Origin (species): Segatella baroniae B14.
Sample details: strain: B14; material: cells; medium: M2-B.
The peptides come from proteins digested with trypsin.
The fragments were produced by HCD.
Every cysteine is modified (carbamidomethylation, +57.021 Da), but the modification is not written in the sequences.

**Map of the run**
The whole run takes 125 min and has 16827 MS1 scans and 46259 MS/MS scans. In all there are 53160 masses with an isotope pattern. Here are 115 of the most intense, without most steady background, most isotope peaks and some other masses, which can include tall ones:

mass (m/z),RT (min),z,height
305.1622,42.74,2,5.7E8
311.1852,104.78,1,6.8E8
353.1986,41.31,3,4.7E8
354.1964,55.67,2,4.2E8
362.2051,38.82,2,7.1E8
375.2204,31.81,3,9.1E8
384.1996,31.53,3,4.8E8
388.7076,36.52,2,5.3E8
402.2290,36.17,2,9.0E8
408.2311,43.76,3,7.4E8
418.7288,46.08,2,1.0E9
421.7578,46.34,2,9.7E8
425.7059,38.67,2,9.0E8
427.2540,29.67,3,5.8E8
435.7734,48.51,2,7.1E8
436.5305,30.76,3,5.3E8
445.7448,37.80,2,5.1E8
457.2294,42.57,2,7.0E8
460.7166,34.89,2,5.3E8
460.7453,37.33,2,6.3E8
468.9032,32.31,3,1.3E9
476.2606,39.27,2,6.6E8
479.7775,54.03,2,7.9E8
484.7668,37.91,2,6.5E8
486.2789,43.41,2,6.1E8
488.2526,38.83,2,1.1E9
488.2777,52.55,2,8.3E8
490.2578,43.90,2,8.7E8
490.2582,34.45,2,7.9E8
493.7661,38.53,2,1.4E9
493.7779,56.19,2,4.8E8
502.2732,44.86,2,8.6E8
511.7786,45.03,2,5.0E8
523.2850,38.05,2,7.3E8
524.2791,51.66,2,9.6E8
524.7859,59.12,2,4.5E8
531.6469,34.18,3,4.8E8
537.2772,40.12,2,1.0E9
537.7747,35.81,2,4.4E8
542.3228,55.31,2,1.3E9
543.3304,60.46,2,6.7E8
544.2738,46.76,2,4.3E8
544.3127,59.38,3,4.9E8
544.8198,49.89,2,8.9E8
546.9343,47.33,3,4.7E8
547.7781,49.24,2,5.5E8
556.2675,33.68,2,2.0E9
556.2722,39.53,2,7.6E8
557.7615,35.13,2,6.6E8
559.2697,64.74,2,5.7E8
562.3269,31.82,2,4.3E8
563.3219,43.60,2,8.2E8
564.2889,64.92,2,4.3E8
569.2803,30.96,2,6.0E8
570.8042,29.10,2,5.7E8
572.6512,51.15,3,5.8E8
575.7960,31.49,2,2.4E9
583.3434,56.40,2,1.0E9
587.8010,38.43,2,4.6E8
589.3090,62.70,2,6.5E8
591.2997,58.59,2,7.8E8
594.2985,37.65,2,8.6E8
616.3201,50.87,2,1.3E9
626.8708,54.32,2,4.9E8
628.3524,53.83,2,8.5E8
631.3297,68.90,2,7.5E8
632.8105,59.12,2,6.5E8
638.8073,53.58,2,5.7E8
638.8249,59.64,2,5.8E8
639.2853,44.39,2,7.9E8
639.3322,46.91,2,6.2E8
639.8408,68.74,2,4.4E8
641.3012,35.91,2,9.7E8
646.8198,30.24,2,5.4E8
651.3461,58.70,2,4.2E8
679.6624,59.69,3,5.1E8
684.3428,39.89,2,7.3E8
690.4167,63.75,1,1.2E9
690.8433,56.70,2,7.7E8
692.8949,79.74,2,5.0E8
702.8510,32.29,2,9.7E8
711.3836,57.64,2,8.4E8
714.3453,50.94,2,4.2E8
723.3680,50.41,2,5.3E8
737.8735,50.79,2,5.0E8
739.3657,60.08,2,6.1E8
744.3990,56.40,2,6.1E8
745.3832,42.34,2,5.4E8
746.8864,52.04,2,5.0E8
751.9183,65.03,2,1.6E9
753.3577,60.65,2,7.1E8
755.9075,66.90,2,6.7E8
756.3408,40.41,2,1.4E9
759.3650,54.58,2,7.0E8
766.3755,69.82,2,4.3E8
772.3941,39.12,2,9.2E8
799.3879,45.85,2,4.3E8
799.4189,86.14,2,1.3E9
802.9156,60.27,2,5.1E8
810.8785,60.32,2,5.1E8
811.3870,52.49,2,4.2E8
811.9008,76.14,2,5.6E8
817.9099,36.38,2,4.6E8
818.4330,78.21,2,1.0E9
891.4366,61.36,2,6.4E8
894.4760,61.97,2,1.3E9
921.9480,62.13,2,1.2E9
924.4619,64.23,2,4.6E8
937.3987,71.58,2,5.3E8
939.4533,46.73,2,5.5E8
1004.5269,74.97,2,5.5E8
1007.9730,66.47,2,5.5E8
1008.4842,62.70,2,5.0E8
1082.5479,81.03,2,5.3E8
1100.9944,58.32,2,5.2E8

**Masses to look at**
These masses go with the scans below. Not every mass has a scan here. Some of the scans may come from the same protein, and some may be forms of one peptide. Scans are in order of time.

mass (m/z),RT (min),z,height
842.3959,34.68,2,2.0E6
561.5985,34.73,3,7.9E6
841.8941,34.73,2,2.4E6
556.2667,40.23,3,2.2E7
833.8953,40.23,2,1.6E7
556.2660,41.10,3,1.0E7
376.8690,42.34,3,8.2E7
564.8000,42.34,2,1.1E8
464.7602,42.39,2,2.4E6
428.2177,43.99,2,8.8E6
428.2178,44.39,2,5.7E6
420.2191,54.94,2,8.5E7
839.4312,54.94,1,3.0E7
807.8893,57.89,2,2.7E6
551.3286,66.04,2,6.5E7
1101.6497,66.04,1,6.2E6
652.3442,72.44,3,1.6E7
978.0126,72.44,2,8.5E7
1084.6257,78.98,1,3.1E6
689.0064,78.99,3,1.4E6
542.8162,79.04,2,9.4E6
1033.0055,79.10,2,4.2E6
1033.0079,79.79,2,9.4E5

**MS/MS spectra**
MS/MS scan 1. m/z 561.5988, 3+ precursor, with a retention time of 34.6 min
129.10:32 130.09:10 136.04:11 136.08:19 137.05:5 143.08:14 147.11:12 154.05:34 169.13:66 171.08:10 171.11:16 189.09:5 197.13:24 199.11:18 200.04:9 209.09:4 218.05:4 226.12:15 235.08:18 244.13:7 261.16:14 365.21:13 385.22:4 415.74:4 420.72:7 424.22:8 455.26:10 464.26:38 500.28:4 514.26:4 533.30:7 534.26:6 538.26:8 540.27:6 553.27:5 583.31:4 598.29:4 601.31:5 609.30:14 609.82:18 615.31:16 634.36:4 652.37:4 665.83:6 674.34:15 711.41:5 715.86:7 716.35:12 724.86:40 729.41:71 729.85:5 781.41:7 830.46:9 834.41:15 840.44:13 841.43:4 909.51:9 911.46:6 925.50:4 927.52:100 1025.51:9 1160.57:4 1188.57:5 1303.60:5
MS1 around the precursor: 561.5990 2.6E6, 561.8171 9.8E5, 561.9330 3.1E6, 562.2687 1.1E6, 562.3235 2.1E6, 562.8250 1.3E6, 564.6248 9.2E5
Matched peaks:
y1-H2O+ 129.10
y1-NH3+ 130.09
Imm-Y 136.08
y1+ 147.11
b2-CH4SO+ 171.08
b2+ 235.08
y2-NH3+ 244.13
y2+ 261.16
int. LRD 385.22
y3+ 424.22
int. TELR 500.28
y4+ 538.26
precursor-CH4SO+++ 540.27
y9++ 553.27
y10-NH3++ 601.31
y5+ 609.30
y10++ 609.82
y11-NH3++ 665.83
y11++ 674.34
y12-H2O++ 715.86
y12++ 724.86
y7+ 834.41
Possible peptides:
* SM[Oxidation]TELRDPQANYNK, probability 0.99

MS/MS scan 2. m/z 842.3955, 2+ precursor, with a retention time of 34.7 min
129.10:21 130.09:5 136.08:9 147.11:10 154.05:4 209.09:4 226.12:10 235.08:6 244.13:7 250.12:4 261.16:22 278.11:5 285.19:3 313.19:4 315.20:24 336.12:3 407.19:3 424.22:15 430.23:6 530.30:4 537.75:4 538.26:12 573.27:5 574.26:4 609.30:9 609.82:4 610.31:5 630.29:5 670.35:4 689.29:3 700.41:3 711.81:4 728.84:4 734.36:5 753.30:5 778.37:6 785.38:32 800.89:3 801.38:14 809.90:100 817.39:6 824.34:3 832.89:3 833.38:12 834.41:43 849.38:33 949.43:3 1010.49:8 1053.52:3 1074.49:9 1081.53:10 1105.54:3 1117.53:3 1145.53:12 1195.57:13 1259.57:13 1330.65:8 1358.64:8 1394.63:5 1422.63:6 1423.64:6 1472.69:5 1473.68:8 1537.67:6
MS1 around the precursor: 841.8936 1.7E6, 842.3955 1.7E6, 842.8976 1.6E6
Matched peaks:
y1-H2O+ 129.10
y1-NH3+ 130.09
Imm-Y 136.08
y1+ 147.11
int. PQ 226.12
b2+ 235.08
y2-NH3+ 244.13
int. NY-CO 250.12
y2+ 261.16
int. NY 278.11
b3+ 336.12
y3-NH3+ 407.19
y3+ 424.22
b9++ 537.75
y4+ 538.26
b10++ 573.27
int. PQANY 574.26
y5+ 609.30
y10++ 609.82
y10++ isotope 610.31
b11++ 630.29
b6-CH4SO+ 670.35
b6+ 734.36
b7-CH4SO+ 785.38
precursor-CH4SO++ 809.90
y7-NH3+ 817.39
precursor-H2O++ 832.89
precursor-NH3++ 833.38
y7+ 834.41
b7+ 849.38
y8+ 949.43
b9-CH4SO+ 1010.49
b9+ 1074.49
b10-CH4SO+ 1081.53
y9+ 1105.54
a10+ 1117.53
b10+ 1145.53
b11-CH4SO+ 1195.57
b11+ 1259.57
y11-NH3+ 1330.65
b12-CH4SO+ 1358.64
a12+ 1394.63
b12+ 1422.63
b12+ isotope 1423.64
b13-CH4SO+ 1472.69
b13-CH4SO+ isotope 1473.68
Possible peptides:
* SM[Oxidation]TELRDPQANYNK via the M+1 peak, probability 0.99

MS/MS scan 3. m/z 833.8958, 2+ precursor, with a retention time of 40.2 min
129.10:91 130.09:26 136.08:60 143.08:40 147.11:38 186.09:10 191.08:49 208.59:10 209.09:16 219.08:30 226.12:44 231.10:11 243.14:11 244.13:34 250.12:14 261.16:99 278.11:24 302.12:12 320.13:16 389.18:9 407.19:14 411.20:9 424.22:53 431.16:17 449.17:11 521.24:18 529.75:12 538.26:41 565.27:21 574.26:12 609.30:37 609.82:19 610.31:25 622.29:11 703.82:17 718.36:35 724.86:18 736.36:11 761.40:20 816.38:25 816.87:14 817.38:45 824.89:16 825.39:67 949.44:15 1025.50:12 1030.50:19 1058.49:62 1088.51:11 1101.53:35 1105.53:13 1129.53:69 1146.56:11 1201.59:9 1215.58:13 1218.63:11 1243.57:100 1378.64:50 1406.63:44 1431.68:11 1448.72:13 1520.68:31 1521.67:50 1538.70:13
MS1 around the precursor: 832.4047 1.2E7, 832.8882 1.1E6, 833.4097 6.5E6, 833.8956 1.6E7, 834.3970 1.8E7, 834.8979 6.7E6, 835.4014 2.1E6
Against scan 1, this peptide measures about 16.00 Da lighter. Shared peaks include scan 1's y1+, y2+, y3+, y4+, y5+, y10++ and y12++. Moved by the same mass: that scan's b2+ to 219.08.
Matched peaks:
y1-H2O+ 129.10
y1-NH3+ 130.09
Imm-Y 136.08
y1+ 147.11
int. AN 186.09
a2+ 191.08
b2+ 219.08
int. PQ 226.12
int. TE 231.10
y2-H2O+ 243.14
y2-NH3+ 244.13
int. NY-CO 250.12
y2+ 261.16
int. NY 278.11
b3-H2O+ 302.12
b3+ 320.13
y3-NH3+ 407.19
int. PQAN 411.20
y3+ 424.22
b4-H2O+ 431.16
b4+ 449.17
y4-NH3+ 521.24
b9++ 529.75
y4+ 538.26
b10++ 565.27
int. PQANY 574.26
y5+ 609.30
y10++ 609.82
y10++ isotope 610.31
b11++ 622.29
b12++ 703.82
b6+ 718.36
y12++ 724.86
y7-NH3+ 817.38
precursor-H2O++ 824.89
precursor-NH3++ 825.39
y8+ 949.44
a9+ 1030.50
b9+ 1058.49
y9-NH3+ 1088.51
a10+ 1101.53
y9+ 1105.53
b10+ 1129.53
y10-NH3+ 1201.59
a11+ 1215.58
y10+ 1218.63
b11+ 1243.57
a12+ 1378.64
b12+ 1406.63
y12-NH3+ 1431.68
y12+ 1448.72
b13+ 1520.68
Possible peptides:
* SMTELRDPQANYNK, probability 0.99

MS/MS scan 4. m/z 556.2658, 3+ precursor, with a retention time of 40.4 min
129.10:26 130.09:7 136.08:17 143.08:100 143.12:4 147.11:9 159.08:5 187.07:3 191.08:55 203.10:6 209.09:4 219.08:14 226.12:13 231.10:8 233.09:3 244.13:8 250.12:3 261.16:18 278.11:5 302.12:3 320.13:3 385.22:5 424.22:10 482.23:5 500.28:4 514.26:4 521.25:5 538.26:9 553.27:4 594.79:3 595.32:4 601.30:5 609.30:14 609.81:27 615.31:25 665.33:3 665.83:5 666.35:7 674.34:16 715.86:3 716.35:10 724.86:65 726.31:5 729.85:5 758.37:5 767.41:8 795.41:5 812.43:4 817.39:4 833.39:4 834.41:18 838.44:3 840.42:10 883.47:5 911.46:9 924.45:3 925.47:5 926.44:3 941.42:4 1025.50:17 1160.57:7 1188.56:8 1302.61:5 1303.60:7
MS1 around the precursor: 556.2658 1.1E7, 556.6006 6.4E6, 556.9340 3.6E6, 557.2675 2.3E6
Same neutral mass as scan 3, in a different charge state and at about the same time. Recurring here: scan 3's b3+, y1+, y2+, y3+, y4+, y5+, y10++ and y12++.
Matched peaks:
y1-H2O+ 129.10
y1-NH3+ 130.09
Imm-Y 136.08
y1+ 147.11
a2+ 191.08
int. TE-CO 203.10
b2+ 219.08
int. PQ 226.12
int. TE 231.10
int. MT 233.09
y2-NH3+ 244.13
int. NY-CO 250.12
y2+ 261.16
int. NY 278.11
b3-H2O+ 302.12
b3+ 320.13
int. LRD 385.22
y3+ 424.22
int. TELR 500.28
int. ELRD 514.26
y4+ 538.26
y9++ 553.27
y10-NH3++ 601.30
y5+ 609.30
y10++ 609.81
y11-H2O++ 665.33
y11-NH3++ 665.83
y11++ 674.34
y12-H2O++ 715.86
y12-NH3++ 716.35
y12++ 724.86
y7-NH3+ 817.39
b7+ 833.39
y7+ 834.41
Possible peptides:
* SMTELRDPQANYNK, probability 0.99

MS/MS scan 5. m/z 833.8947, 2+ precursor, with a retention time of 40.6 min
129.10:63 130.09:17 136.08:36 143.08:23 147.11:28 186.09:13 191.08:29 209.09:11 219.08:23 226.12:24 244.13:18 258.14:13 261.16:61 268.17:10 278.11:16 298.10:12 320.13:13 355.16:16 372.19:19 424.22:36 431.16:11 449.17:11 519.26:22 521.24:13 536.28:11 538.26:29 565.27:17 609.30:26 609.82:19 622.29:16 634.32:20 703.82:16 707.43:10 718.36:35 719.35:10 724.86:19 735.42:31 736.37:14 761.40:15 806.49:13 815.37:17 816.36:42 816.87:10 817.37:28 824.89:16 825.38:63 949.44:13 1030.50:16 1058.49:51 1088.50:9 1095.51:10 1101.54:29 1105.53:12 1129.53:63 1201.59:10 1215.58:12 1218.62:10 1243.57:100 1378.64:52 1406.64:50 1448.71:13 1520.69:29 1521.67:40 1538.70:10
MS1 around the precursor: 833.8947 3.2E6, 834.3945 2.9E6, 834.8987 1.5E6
The same neutral mass as scan 4, at another charge and at about the same time. Recurring here: scan 4's b3+, y1+, y2+, y3+, y4+, y5+, y10++ and y12++.
Matched peaks:
y1-H2O+ 129.10
y1-NH3+ 130.09
Imm-Y 136.08
y1+ 147.11
int. AN 186.09
a2+ 191.08
b2+ 219.08
int. PQ 226.12
y2-NH3+ 244.13
y2+ 261.16
int. NY 278.11
b3+ 320.13
y3+ 424.22
b4-H2O+ 431.16
b4+ 449.17
y4-NH3+ 521.24
y4+ 538.26
b10++ 565.27
y5+ 609.30
y10++ 609.82
b11++ 622.29
b12++ 703.82
b6+ 718.36
y12++ 724.86
b7-H2O+ 815.37
b7-NH3+ 816.36
precursor-H2O++ 824.89
precursor-NH3++ 825.38
y8+ 949.44
a9+ 1030.50
b9+ 1058.49
y9-NH3+ 1088.50
a10+ 1101.54
y9+ 1105.53
b10+ 1129.53
y10-NH3+ 1201.59
a11+ 1215.58
y10+ 1218.62
b11+ 1243.57
a12+ 1378.64
b12+ 1406.64
y12+ 1448.71
b13+ 1520.69
Possible peptides:
* SMTELRDPQANYNK, probability 0.99

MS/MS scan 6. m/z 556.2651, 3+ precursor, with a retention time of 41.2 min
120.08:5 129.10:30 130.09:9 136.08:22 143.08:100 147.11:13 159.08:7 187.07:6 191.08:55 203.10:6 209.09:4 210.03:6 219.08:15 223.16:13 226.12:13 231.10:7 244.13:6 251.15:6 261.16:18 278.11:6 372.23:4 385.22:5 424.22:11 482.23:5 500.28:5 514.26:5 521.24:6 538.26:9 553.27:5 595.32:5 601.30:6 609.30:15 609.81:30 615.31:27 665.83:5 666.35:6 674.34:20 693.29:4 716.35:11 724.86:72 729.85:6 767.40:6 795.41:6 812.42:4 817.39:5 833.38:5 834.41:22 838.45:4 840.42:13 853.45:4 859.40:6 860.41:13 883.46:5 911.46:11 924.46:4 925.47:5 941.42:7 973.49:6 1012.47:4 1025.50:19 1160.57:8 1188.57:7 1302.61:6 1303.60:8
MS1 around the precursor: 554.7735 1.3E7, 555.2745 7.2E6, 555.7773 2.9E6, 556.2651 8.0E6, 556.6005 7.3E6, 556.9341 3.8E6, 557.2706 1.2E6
Same neutral mass as scan 5, in a different charge state. The peaks in common include scan 5's b2+, y1+, y2+, y3+, y4+, y5+, y10++ and y12++.
Matched peaks:
y1-H2O+ 129.10
y1-NH3+ 130.09
Imm-Y 136.08
y1+ 147.11
a2+ 191.08
int. TE-CO 203.10
b2+ 219.08
int. PQ 226.12
int. TE 231.10
y2-NH3+ 244.13
y2+ 261.16
int. NY 278.11
int. LRD 385.22
y3+ 424.22
int. TELR 500.28
int. ELRD 514.26
y4+ 538.26
y9++ 553.27
y10-NH3++ 601.30
y5+ 609.30
y10++ 609.81
y11-NH3++ 665.83
y11++ 674.34
y12-NH3++ 716.35
y12++ 724.86
y7-NH3+ 817.39
b7+ 833.38
y7+ 834.41
Possible peptides:
* SMTELRDPQANYNK, probability 0.99
Probable co-eluting peptide: DASATAIYGSR (2+), giving b2+ 187.07, y4+ 482.23, y5+ 595.32, y7+ 767.40, y9+ 925.47

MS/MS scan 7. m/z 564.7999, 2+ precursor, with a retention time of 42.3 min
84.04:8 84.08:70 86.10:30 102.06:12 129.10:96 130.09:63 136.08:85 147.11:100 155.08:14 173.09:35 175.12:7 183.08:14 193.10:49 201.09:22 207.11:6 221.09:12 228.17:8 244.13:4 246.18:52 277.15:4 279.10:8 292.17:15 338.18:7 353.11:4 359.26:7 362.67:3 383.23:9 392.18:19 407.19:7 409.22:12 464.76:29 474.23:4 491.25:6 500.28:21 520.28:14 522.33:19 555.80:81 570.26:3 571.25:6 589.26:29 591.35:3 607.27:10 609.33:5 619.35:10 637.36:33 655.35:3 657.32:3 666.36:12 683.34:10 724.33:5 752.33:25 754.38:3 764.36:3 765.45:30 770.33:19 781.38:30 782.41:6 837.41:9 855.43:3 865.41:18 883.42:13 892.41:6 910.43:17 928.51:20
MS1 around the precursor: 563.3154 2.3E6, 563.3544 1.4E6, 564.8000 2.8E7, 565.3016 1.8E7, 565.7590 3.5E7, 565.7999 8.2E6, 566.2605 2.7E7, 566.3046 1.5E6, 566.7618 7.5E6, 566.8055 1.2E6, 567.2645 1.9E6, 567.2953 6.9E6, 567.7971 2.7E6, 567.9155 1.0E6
Matched peaks:
Imm-E-H2O 84.04
Imm-K-NH3 84.08
Imm-L/I 86.10
a1+ 102.06
y1-H2O+ 129.10
y1-NH3+ 130.09
Imm-Y 136.08
y1+ 147.11
a2+ 173.09
b2-H2O+ 183.08
b2+ 201.09
y2-H2O+ 228.17
int. KD 244.13
y2+ 246.18
int. YI 277.15
int. DY 279.10
int. YK 292.17
y3+ 359.26
y6++ 383.23
int. DYI 392.18
int. YKD 407.19
y7++ 464.76
b4-H2O+ 474.23
int. DYIV 491.25
y8++ 500.28
int. KDYI 520.28
y4+ 522.33
precursor-H2O++ 555.80
int. YKDY 570.26
b5-H2O+ 589.26
b5+ 607.27
y5-H2O+ 619.35
y5+ 637.36
b6-H2O+ 752.33
y6+ 765.45
b6+ 770.33
a7+ 855.43
b7-H2O+ 865.41
b7+ 883.42
y7+ 928.51
Possible peptides:
* EAYKDYIVK, probability 0.99

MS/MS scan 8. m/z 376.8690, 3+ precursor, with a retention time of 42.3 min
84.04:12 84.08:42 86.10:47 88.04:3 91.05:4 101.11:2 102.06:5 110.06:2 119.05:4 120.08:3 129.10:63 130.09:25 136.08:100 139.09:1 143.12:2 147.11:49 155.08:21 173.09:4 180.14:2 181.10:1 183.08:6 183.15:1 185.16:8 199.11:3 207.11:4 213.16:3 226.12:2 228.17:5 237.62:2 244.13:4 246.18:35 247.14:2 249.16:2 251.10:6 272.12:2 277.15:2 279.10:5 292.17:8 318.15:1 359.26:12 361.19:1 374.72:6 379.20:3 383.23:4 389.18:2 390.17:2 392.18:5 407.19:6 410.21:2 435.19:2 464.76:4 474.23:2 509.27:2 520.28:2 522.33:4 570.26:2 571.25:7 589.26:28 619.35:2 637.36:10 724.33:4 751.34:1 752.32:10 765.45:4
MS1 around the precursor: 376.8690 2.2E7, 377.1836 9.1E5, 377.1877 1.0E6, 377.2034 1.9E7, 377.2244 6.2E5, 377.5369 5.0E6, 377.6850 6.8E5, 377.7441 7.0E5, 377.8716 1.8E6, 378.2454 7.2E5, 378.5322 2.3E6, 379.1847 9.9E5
The same neutral mass as scan 7, in a different charge state and at about the same time. The peaks in common include that scan's y1+, y2+, y3+, y4+, y5+, y6+, y6++ and y7++.
Matched peaks:
Imm-E-H2O 84.04
Imm-K-NH3 84.08
Imm-L/I 86.10
Imm-D 88.04
Imm-K 101.11
a1+ 102.06
y1-H2O+ 129.10
y1-NH3+ 130.09
Imm-Y 136.08
y1+ 147.11
a2+ 173.09
y3++ 180.14
b2-H2O+ 183.08
int. IV-CO 185.16
int. IV 213.16
y2-H2O+ 228.17
b4-H2O++ 237.62
int. KD 244.13
y2+ 246.18
int. YI-CO 249.16
int. DY-CO 251.10
int. YI 277.15
int. DY 279.10
int. YK 292.17
y3+ 359.26
y6-NH3++ 374.72
y6++ 383.23
int. DYI 392.18
int. YKD 407.19
y7++ 464.76
int. KDYI 520.28
y4+ 522.33
int. YKDY 570.26
b5-H2O+ 589.26
y5-H2O+ 619.35
y5+ 637.36
b6-H2O+ 752.32
y6+ 765.45
Possible peptides:
* EAYKDYIVK, probability 0.99

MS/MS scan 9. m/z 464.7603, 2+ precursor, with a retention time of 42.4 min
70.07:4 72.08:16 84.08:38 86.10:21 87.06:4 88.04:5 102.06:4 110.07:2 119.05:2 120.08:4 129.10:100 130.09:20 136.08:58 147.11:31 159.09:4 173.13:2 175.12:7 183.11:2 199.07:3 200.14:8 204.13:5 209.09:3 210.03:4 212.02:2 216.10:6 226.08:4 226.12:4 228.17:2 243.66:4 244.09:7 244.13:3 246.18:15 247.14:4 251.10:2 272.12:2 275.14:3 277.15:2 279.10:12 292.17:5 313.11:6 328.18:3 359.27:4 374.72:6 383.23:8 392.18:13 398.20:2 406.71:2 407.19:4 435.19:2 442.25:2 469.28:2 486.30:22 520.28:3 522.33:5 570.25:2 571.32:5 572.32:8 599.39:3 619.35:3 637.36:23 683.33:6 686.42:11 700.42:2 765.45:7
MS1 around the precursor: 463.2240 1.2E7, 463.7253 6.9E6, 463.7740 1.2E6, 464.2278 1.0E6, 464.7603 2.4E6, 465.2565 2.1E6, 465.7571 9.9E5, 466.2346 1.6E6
Relative to scan 8, the neutral mass is about 200.08 Da lighter. Shared peaks include scan 8's y1+, y2+, y3+, y4+, y5+, y6+ and y6++.
Matched peaks:
Imm-V 72.08
Imm-K-NH3 84.08
Imm-L/I 86.10
Imm-D 88.04
y1-H2O+ 129.10
y1-NH3+ 130.09
Imm-Y 136.08
y1+ 147.11
y2-H2O+ 228.17
int. KD 244.13
y2+ 246.18
int. DY-CO 251.10
b2-NH3+ 275.14
int. YI 277.15
int. DY 279.10
b2+ 292.17
y3+ 359.27
y6-NH3++ 374.72
y6++ 383.23
int. DYI 392.18
b3+ 407.19
int. KDYI 520.28
y4+ 522.33
b4+ 570.25
y5-H2O+ 619.35
y5+ 637.36
y6+ 765.45
Possible peptides:
* YKDYIVK, probability 0.99

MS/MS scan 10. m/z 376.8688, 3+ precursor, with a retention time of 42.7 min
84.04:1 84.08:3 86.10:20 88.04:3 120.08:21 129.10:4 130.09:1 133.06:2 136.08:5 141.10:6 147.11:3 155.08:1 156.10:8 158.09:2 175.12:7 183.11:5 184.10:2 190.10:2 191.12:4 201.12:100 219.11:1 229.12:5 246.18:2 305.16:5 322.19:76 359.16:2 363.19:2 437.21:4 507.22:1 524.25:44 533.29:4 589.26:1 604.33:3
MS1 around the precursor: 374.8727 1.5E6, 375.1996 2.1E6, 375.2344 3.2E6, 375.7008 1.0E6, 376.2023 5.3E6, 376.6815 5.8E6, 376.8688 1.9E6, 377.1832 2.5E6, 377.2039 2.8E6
Matched peaks:
Imm-E-H2O 84.04
Imm-K-NH3 84.08
Imm-L/I 86.10
Imm-D 88.04
y1-H2O+ 129.10
y1-NH3+ 130.09
Imm-Y 136.08
y1+ 147.11
y2+ 246.18
b5-H2O+ 589.26
Possible peptides:
* EAYKDYIVK, probability 0.90

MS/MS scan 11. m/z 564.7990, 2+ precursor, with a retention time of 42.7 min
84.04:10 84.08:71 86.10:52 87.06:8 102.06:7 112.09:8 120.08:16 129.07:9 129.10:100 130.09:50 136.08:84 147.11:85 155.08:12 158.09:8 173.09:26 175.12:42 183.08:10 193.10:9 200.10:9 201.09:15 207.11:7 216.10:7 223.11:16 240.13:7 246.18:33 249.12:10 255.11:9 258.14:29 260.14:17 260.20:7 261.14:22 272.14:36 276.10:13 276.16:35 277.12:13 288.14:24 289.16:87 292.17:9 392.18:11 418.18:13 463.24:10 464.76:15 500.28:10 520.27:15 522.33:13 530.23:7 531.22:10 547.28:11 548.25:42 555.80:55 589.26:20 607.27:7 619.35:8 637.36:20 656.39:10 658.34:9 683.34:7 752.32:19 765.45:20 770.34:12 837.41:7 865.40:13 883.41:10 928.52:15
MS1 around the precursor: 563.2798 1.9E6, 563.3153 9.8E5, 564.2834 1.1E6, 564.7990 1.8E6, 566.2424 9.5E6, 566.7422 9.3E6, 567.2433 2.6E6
Same neutral mass as scan 8, in a different charge state and at about the same time. Recurring here: scan 8's y1+, y2+, y4+, y5+, y6+ and y7++.
Matched peaks:
Imm-E-H2O 84.04
Imm-K-NH3 84.08
Imm-L/I 86.10
a1+ 102.06
y1-H2O+ 129.10
y1-NH3+ 130.09
Imm-Y 136.08
y1+ 147.11
a2+ 173.09
b2-H2O+ 183.08
b2+ 201.09
y2+ 246.18
int. YK 292.17
int. DYI 392.18
y7++ 464.76
y8++ 500.28
y4+ 522.33
precursor-H2O++ 555.80
b5-H2O+ 589.26
b5+ 607.27
y5-H2O+ 619.35
y5+ 637.36
b6-H2O+ 752.32
y6+ 765.45
b6+ 770.34
b7-H2O+ 865.40
b7+ 883.41
y7+ 928.52
Possible peptides:
* EAYKDYIVK, probability 0.99

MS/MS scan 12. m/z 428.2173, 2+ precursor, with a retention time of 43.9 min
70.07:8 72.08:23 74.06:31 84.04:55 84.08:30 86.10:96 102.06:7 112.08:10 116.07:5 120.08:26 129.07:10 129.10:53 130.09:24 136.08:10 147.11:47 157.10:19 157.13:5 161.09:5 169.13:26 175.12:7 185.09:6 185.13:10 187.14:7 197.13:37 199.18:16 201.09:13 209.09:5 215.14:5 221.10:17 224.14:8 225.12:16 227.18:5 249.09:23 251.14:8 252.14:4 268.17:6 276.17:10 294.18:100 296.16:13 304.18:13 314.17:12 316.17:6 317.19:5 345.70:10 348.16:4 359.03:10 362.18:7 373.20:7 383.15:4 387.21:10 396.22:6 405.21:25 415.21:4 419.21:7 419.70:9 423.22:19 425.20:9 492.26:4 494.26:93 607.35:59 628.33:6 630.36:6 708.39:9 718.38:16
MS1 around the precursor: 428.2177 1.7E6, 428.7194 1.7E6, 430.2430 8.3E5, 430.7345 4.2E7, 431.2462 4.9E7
Matched peaks:
Imm-T 74.06
Imm-E-H2O 84.04
Imm-K-NH3 84.08
Imm-L/I 86.10
Imm-E 102.06
Imm-F 120.08
y1-H2O+ 129.10
y1-NH3+ 130.09
y1+ 147.11
int. LA-CO 157.13
b2-CH4SO+ 185.09
int. LA 185.13
int. TL-CO 187.14
int. TL-H2O 197.13
int. AE 201.09
int. TL 215.14
a2+ 221.10
b2+ 249.09
y2-H2O+ 276.17
y2+ 294.18
int. LAE-H2O 296.16
y5++ 304.18
int. LAE 314.17
y6-H2O++ 345.70
int. AEF 348.16
b3+ 362.18
precursor-CH4SO++ 396.22
y3-H2O+ 405.21
precursor-H2O++ 419.21
precursor-NH3++ 419.70
y3+ 423.22
y4+ 494.26
y5+ 607.35
y6+ 708.39
Possible peptides:
* M[Oxidation]TLAEFK, probability 0.99

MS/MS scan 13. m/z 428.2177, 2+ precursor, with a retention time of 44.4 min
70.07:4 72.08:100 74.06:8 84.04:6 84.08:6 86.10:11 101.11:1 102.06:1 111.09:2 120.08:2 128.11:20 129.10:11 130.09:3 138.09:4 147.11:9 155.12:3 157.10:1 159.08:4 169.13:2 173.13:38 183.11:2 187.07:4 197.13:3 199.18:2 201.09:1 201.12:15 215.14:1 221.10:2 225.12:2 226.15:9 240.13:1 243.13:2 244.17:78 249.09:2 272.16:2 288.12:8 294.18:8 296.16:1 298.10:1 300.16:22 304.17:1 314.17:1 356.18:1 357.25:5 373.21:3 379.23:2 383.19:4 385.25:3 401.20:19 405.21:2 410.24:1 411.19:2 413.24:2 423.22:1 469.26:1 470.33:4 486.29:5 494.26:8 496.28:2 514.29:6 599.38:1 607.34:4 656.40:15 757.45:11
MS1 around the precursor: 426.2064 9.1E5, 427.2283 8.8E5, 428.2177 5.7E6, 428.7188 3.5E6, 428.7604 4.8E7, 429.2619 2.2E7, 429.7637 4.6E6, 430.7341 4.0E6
Same precursor as scan 12 and at about the same time. Shared peaks include that scan's b2+, y1+, y2+, y3+, y4+, y5+ and y5++.
Matched peaks:
Imm-T 74.06
Imm-E-H2O 84.04
Imm-K-NH3 84.08
Imm-L/I 86.10
Imm-K 101.11
Imm-E 102.06
Imm-F 120.08
y1-H2O+ 129.10
y1-NH3+ 130.09
y1+ 147.11
a2+ 221.10
b2+ 249.09
y2+ 294.18
y5++ 304.17
y3-H2O+ 405.21
y3+ 423.22
y4+ 494.26
y5+ 607.34
Possible peptides:
* M[Oxidation]TLAEFK, probability 0.90
Probable co-eluting peptide: VTGELIPK (2+), giving b2+ 201.12, y2+ 244.17, y3+ 357.25, y4+ 470.33, y5+ 599.38, y6+ 656.40, y7+ 757.45

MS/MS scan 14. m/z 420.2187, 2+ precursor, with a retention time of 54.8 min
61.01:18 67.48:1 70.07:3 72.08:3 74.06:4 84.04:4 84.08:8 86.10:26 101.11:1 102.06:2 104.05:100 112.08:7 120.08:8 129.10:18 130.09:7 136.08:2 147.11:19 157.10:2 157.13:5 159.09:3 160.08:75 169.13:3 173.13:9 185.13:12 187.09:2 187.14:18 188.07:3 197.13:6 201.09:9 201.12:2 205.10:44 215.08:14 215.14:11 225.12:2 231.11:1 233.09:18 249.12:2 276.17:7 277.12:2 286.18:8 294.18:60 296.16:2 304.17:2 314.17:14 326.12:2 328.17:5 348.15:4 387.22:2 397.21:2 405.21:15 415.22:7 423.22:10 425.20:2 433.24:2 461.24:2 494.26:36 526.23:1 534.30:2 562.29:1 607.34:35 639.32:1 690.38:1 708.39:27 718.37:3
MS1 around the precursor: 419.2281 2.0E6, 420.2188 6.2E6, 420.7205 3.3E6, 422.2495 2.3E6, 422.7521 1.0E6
Relative to scan 12, the neutral mass is about 16.00 Da lighter. The peaks in common include scan 12's y1+, y2+, y3+, y4+, y5+, y5++ and y6+. Shifted by that mass: that scan's b2+ to 233.09.
Matched peaks:
Imm-T 74.06
Imm-E-H2O 84.04
Imm-K-NH3 84.08
Imm-L/I 86.10
Imm-K 101.11
Imm-E 102.06
Imm-M 104.05
Imm-F 120.08
y1-H2O+ 129.10
y1-NH3+ 130.09
y1+ 147.11
int. LA-CO 157.13
int. LA 185.13
int. TL-CO 187.14
int. TL-H2O 197.13
int. AE 201.09
a2+ 205.10
b2-H2O+ 215.08
int. TL 215.14
b2+ 233.09
y2-H2O+ 276.17
int. TLA 286.18
y2+ 294.18
int. LAE-H2O 296.16
y5++ 304.17
int. LAE 314.17
b3-H2O+ 328.17
int. AEF 348.15
y3-H2O+ 405.21
int. TLAE 415.22
y3+ 423.22
int. LAEF 461.24
y4+ 494.26
y5+ 607.34
y6-H2O+ 690.38
y6+ 708.39
Possible peptides:
* MTLAEFK, probability 0.99

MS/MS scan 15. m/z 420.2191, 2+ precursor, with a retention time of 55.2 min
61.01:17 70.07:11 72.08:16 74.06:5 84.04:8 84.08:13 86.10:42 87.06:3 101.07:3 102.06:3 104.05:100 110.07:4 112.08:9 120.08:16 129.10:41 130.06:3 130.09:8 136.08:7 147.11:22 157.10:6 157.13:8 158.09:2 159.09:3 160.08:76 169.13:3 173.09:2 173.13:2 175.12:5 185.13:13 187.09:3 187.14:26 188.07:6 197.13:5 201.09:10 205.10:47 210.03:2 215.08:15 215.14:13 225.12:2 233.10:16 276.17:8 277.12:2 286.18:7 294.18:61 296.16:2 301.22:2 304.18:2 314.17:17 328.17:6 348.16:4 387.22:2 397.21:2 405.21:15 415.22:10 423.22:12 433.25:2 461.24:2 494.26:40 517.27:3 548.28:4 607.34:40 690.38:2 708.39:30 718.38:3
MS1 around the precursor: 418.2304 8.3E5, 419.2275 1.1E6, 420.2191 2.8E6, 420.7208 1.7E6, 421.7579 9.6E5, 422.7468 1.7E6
Same precursor as scan 14 and at about the same time. Recurring here: that scan's b2+, y1+, y2+, y3+, y4+, y5+, y5++ and y6+.
Matched peaks:
Imm-T 74.06
Imm-E-H2O 84.04
Imm-K-NH3 84.08
Imm-L/I 86.10
Imm-E 102.06
Imm-M 104.05
Imm-F 120.08
y1-H2O+ 129.10
y1-NH3+ 130.09
y1+ 147.11
int. LA-CO 157.13
int. AE-CO 173.09
int. LA 185.13
int. TL-CO 187.14
int. TL-H2O 197.13
int. AE 201.09
a2+ 205.10
b2-H2O+ 215.08
int. TL 215.14
b2+ 233.10
y2-H2O+ 276.17
int. EF 277.12
int. TLA 286.18
y2+ 294.18
int. LAE-H2O 296.16
y5++ 304.18
int. LAE 314.17
b3-H2O+ 328.17
int. AEF 348.16
y3-H2O+ 405.21
int. TLAE 415.22
y3+ 423.22
int. LAEF 461.24
y4+ 494.26
y5+ 607.34
y6-H2O+ 690.38
y6+ 708.39
Possible peptides:
* MTLAEFK, probability 0.99

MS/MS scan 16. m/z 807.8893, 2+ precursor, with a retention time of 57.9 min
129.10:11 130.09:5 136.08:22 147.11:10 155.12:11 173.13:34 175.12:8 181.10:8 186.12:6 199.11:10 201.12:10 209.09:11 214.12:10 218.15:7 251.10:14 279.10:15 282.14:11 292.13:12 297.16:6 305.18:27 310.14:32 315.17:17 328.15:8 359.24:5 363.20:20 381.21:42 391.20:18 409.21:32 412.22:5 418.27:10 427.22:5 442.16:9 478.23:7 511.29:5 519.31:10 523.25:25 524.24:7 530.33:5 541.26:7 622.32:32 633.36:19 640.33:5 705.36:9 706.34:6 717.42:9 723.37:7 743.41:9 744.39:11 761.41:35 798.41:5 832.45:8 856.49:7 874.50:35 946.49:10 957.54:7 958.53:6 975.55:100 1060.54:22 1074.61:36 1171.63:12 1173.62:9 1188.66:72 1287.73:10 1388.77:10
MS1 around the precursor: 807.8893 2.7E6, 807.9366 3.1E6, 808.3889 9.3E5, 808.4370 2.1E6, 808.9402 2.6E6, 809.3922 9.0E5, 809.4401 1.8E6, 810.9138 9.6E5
Matched peaks:
Imm-Y 136.08
y1+ 175.12
a2+ 251.10
b2+ 279.10
y3+ 359.24
b3+ 442.16
y7+ 717.42
y8+ 832.45
y9+ 946.49
y10+ 1060.54
y11+ 1173.62
Possible peptides:
* DYYLNNDSATVAIR, probability 0.90
Probable co-eluting peptide: EPTVNVTIQNTISAK (2+), giving y1+ 147.11, y2+ 218.15, y3+ 305.18, b3+ 328.15, y4+ 418.27, b4+ 427.22, y5+ 519.31, b5+ 541.26, y6+ 633.36, b6+ 640.33, y7+ 761.41, y8+ 874.50, y9+ 975.55, y10+ 1074.61, y11+ 1188.66, y12+ 1287.73, y13+ 1388.77

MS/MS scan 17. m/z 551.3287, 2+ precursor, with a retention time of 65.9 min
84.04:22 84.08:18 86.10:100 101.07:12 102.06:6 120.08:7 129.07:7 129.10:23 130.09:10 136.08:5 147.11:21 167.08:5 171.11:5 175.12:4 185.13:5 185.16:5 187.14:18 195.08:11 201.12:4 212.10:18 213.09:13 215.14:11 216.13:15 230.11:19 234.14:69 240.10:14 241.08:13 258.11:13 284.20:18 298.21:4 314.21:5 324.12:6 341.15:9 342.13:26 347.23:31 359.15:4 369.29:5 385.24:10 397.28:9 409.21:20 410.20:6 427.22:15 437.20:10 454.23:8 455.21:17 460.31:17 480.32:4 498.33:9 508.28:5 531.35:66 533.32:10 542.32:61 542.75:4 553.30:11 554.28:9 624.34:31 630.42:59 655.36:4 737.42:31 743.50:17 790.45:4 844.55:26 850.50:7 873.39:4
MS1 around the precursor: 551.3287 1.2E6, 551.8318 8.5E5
Matched peaks:
Imm-E-H2O 84.04
Imm-K-NH3 84.08
Imm-L/I 86.10
a1+ 101.07
Imm-E 102.06
y1-H2O+ 129.10
y1-NH3+ 130.09
y1+ 147.11
int. VA 171.11
int. AL 185.13
int. TL-CO 187.14
int. IS 201.12
int. TL 215.14
y2-H2O+ 216.13
a2+ 230.11
y2+ 234.14
b2-H2O+ 240.10
b2-NH3+ 241.08
b2+ 258.11
int. LVA 284.20
int. ALI 298.21
int. TLV 314.21
b3-H2O+ 341.15
b3-NH3+ 342.13
y3+ 347.23
b3+ 359.15
int. TLVA 385.24
int. LVAL 397.28
b4-H2O+ 454.23
b4-NH3+ 455.21
y4+ 460.31
y5+ 531.35
precursor-H2O++ 542.32
b5-H2O+ 553.30
b5-NH3+ 554.28
b6-H2O+ 624.34
y6+ 630.42
b7-H2O+ 737.42
y7+ 743.50
y8+ 844.55
b8-H2O+ 850.50
Possible peptides:
* QETLVALISK, probability 0.99

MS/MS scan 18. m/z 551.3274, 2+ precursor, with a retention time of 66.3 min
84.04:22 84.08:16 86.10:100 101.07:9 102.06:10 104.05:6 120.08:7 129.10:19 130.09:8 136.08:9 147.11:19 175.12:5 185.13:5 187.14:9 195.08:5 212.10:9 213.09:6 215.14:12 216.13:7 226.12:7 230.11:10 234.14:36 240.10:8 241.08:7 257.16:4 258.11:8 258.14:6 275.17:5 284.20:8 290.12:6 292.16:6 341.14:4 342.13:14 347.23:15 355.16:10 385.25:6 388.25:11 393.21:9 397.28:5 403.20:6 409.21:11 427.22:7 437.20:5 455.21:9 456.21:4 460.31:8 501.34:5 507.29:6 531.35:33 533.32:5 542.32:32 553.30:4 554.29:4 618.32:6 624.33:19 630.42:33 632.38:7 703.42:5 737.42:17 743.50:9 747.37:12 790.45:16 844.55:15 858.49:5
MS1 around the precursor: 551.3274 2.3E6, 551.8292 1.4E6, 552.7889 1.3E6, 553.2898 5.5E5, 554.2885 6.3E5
Same precursor as scan 17 and at about the same time. Recurring here: scan 17's y1+, y2+, y3+, y4+, y5+, y6+, y7+ and y8+.
Matched peaks:
Imm-E-H2O 84.04
Imm-K-NH3 84.08
Imm-L/I 86.10
a1+ 101.07
Imm-E 102.06
y1-H2O+ 129.10
y1-NH3+ 130.09
y1+ 147.11
int. AL 185.13
int. TL-CO 187.14
int. TL 215.14
y2-H2O+ 216.13
a2+ 230.11
y2+ 234.14
b2-H2O+ 240.10
b2-NH3+ 241.08
b2+ 258.11
int. LVA 284.20
b3-H2O+ 341.14
b3-NH3+ 342.13
y3+ 347.23
int. LVAL 397.28
b4-NH3+ 455.21
y4+ 460.31
y5+ 531.35
precursor-H2O++ 542.32
b5-H2O+ 553.30
b5-NH3+ 554.29
b6-H2O+ 624.33
y6+ 630.42
b7-H2O+ 737.42
y7+ 743.50
y8+ 844.55
Possible peptides:
* QETLVALISK, probability 0.99

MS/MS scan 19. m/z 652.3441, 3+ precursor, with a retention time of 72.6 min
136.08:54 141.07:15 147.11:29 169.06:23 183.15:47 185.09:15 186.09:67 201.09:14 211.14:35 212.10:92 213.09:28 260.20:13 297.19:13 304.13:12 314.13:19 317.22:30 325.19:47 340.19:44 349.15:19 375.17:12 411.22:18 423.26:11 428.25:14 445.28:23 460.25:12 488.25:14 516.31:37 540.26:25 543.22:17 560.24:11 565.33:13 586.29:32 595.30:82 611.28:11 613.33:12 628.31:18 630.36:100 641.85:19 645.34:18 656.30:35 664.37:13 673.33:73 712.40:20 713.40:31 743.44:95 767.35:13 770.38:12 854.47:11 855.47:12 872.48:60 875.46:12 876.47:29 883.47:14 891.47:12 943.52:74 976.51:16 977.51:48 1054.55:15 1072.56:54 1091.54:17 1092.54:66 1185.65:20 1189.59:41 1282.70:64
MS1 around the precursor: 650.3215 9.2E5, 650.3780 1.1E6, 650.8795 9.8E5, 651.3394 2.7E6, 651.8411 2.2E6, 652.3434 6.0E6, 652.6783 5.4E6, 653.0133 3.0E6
Matched peaks:
Imm-Y 136.08
y1+ 147.11
b2-NH3+ 169.06
b2+ 186.09
int. EA 201.09
int. PN 212.10
y2+ 260.20
y3+ 317.22
int. PNI 325.19
int. PLE 340.19
b3+ 349.15
int. NYP 375.17
int. PLEA 411.22
y4+ 445.28
int. YPNI 488.25
y5+ 516.31
int. PLEAE 540.26
b5-NH3+ 543.22
b5+ 560.24
y6-NH3+ 613.33
y6+ 630.36
y12++ 641.85
a6+ 645.34
b6-NH3+ 656.30
int. PNIPLE 664.37
b6+ 673.33
y7+ 743.44
b7+ 770.38
y8-H2O+ 854.47
a8+ 855.47
y8+ 872.48
y16-H2O++ 876.47
b8+ 883.47
y9+ 943.52
y10-H2O+ 1054.55
y10+ 1072.56
y11+ 1185.65
y12+ 1282.70
Possible peptides:
* ANYPNIPLEAELNAQGIK, probability 0.99
Probable co-eluting peptide: IPDTYFAAYLK (2+), giving b2+ 211.14, y3+ 423.26, y5+ 565.33, y6+ 712.40, y7+ 875.46, y8+ 976.51, y9+ 1091.54

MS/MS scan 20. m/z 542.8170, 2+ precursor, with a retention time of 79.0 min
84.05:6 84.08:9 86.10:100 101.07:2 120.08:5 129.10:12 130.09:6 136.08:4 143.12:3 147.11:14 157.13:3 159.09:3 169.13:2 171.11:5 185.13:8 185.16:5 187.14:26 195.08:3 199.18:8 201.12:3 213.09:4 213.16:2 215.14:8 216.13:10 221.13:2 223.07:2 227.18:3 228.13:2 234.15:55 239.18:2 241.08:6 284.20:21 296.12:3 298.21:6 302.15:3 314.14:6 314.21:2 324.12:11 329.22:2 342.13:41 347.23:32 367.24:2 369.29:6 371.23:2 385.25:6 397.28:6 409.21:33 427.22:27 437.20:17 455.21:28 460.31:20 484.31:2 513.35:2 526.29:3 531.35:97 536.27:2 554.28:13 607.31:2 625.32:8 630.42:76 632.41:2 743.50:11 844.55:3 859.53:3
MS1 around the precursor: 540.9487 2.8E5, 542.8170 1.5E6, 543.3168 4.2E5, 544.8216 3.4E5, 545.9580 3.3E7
Compared with scan 18, this peptide measures about 17.02 Da lighter. The peaks in common include that scan's y1+, y2+, y3+, y4+, y5+, y6+, y7+ and y8+. Moved by the same mass: that scan's b2+ to 241.08.
Matched peaks:
a1+ 84.05
Imm-K-NH3 84.08
Imm-L/I 86.10
Imm-Q 101.07
y1-H2O+ 129.10
y1-NH3+ 130.09
int. VA-CO 143.12
y1+ 147.11
int. AL-CO 157.13
int. VA 171.11
int. AL 185.13
int. LV-CO 185.16
int. TL-CO 187.14
int. LI-CO 199.18
int. IS 201.12
a2+ 213.09
int. LV 213.16
int. TL 215.14
y2-H2O+ 216.13
b2-H2O+ 223.07
int. LI 227.18
y2+ 234.15
b2+ 241.08
int. LVA 284.20
int. ALI 298.21
a3+ 314.14
int. TLV 314.21
b3-H2O+ 324.12
y3-H2O+ 329.22
b3+ 342.13
y3+ 347.23
int. TLVA 385.25
int. LVAL 397.28
a4+ 427.22
b4-H2O+ 437.20
b4+ 455.21
y4+ 460.31
y5-H2O+ 513.35
a5+ 526.29
y5+ 531.35
b5-H2O+ 536.27
b5+ 554.28
b6-H2O+ 607.31
b6+ 625.32
y6+ 630.42
y7+ 743.50
y8+ 844.55
Possible peptides:
* [Gln->pyro-Glu]-QETLVALISK, probability 0.99

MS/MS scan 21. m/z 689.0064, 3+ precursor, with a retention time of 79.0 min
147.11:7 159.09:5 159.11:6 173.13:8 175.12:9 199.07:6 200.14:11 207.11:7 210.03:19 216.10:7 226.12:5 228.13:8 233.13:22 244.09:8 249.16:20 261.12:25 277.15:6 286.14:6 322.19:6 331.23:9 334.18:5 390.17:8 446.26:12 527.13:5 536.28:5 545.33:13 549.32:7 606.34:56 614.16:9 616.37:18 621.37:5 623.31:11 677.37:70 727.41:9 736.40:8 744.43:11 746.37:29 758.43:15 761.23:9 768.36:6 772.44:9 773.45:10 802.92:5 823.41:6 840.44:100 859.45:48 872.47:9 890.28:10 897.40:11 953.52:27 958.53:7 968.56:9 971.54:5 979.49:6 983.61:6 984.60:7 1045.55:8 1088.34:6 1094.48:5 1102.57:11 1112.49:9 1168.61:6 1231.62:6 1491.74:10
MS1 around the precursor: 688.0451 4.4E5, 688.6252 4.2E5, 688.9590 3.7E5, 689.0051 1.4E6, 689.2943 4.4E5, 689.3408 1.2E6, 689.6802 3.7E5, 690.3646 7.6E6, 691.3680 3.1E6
Matched peaks:
y1+ 175.12
int. NI-CO 200.14
int. SQ 216.10
int. NI 228.13
a2+ 249.16
b2+ 277.15
y2+ 322.19
b3+ 334.18
y4+ 549.32
y5+ 606.34
y6+ 677.37
b7+ 768.36
y7-NH3+ 823.41
y7+ 840.44
b8+ 897.40
y8+ 953.52
b10-H2O+ 1094.48
b10+ 1112.49
y10+ 1168.61
Possible peptides:
* LYGFSEAESQIYAGNIFR, probability 0.99
Probable co-eluting peptide: AIM[Oxidation]PELTALENELSFNQK (3+), giving y1+ 147.11, y4+ 536.28, y5+ 623.31, y6+ 736.40, y8+ 979.49

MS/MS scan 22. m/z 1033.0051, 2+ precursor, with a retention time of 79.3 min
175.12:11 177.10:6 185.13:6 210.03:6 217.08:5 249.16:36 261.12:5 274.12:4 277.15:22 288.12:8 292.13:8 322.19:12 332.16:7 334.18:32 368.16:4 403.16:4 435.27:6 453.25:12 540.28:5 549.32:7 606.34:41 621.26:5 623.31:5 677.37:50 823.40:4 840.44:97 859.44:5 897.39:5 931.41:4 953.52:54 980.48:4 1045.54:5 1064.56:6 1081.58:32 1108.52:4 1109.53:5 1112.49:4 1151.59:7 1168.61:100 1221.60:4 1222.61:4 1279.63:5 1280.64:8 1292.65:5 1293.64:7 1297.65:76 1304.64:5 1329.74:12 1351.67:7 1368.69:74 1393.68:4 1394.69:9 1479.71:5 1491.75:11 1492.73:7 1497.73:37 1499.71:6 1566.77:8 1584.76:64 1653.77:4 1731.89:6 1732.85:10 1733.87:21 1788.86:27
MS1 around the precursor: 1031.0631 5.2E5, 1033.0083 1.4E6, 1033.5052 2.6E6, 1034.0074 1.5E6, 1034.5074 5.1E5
Same neutral mass as scan 21, in a different charge state and at about the same time. Recurring here: that scan's y1+, y2+, y4+, y5+, y6+, y7+, y8+ and y10+.
Matched peaks:
y1+ 175.12
int. SE 217.08
a2+ 249.16
int. GFS-H2O 274.12
b2+ 277.15
int. SEA 288.12
int. GFS 292.13
y2+ 322.19
b3+ 334.18
int. YGF 368.16
y3+ 435.27
y4+ 549.32
y5+ 606.34
y6+ 677.37
y7-NH3+ 823.40
y7+ 840.44
b8+ 897.39
y8+ 953.52
y9-NH3+ 1064.56
y9+ 1081.58
b10+ 1112.49
y10-NH3+ 1151.59
y10+ 1168.61
y11-H2O+ 1279.63
y11-H2O+ isotope 1280.64
y11+ 1297.65
y12-NH3+ 1351.67
y12+ 1368.69
y13-H2O+ 1479.71
y13+ 1497.73
y14-H2O+ 1566.77
y14+ 1584.76
y16+ 1788.86
Possible peptides:
* LYGFSEAESQIYAGNIFR, probability 0.99

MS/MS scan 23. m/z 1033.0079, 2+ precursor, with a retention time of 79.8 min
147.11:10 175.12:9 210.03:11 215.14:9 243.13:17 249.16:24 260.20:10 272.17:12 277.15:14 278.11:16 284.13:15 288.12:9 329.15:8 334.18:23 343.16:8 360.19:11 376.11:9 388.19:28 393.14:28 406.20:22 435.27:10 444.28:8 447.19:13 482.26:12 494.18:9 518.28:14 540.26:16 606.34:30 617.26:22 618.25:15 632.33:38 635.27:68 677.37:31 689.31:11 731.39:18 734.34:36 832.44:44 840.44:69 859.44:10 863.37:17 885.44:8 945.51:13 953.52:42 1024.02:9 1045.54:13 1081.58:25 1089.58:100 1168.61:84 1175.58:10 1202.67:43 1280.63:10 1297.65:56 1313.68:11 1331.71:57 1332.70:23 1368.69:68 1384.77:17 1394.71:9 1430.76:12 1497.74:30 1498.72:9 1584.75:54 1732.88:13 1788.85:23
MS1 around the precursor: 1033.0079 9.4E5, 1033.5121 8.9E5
The same neutral mass as scan 21, in a different charge state. The peaks in common include that scan's b2+, b3+, y1+, y5+, y6+, y7+, y8+ and y10+.
Matched peaks:
y1+ 175.12
a2+ 249.16
b2+ 277.15
int. SEA 288.12
b3+ 334.18
y3+ 435.27
y5+ 606.34
y6+ 677.37
y7+ 840.44
y8+ 953.52
precursor-H2O++ 1024.02
y9+ 1081.58
y10+ 1168.61
y11-NH3+ 1280.63
y11+ 1297.65
y12+ 1368.69
y13+ 1497.74
y14+ 1584.75
y16+ 1788.85
Possible peptides:
* LYGFSEAESQIYAGNIFR, probability 0.99

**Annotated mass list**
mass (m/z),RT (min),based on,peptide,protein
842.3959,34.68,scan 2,SM[Oxidation]TELRDPQANYNK via the M+1 peak,pepO
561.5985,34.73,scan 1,SM[Oxidation]TELRDPQANYNK,pepO
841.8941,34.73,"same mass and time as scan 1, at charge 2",SM[Oxidation]TELRDPQANYNK,pepO
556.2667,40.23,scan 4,SMTELRDPQANYNK,pepO
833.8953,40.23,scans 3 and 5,SMTELRDPQANYNK,pepO
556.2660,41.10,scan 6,SMTELRDPQANYNK,pepO
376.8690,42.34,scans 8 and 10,EAYKDYIVK,pepO
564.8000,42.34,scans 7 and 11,EAYKDYIVK,pepO
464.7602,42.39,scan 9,YKDYIVK,pepO
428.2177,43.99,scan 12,M[Oxidation]TLAEFK,pepO
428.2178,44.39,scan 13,M[Oxidation]TLAEFK,pepO
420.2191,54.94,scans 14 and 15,MTLAEFK,pepO
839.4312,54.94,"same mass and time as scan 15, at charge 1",MTLAEFK,pepO
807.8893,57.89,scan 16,DYYLNNDSATVAIR,pepO
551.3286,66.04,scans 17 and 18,QETLVALISK,pepO
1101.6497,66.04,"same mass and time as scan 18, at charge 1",QETLVALISK,pepO
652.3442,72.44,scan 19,ANYPNIPLEAELNAQGIK,pepO
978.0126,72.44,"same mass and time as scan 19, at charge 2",ANYPNIPLEAELNAQGIK,pepO
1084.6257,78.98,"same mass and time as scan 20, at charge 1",[Gln->pyro-Glu]-QETLVALISK,pepO
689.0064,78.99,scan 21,LYGFSEAESQIYAGNIFR,pepO
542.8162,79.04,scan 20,[Gln->pyro-Glu]-QETLVALISK,pepO
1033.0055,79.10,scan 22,LYGFSEAESQIYAGNIFR,pepO
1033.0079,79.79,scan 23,LYGFSEAESQIYAGNIFR,pepO

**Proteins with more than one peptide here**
- Scans 1, 2, 3, 4, 5, 6, 7, 8, 9, 10, 11, 12, 13, 14, 15, 16, 17, 18, 19, 20, 21, 22 and 23: 8 peptides of Endopeptidase PepO (pepO, D8DYM9, Segatella baroniae). These scans cover residues 171-193 and 197-263 of its 668 residues.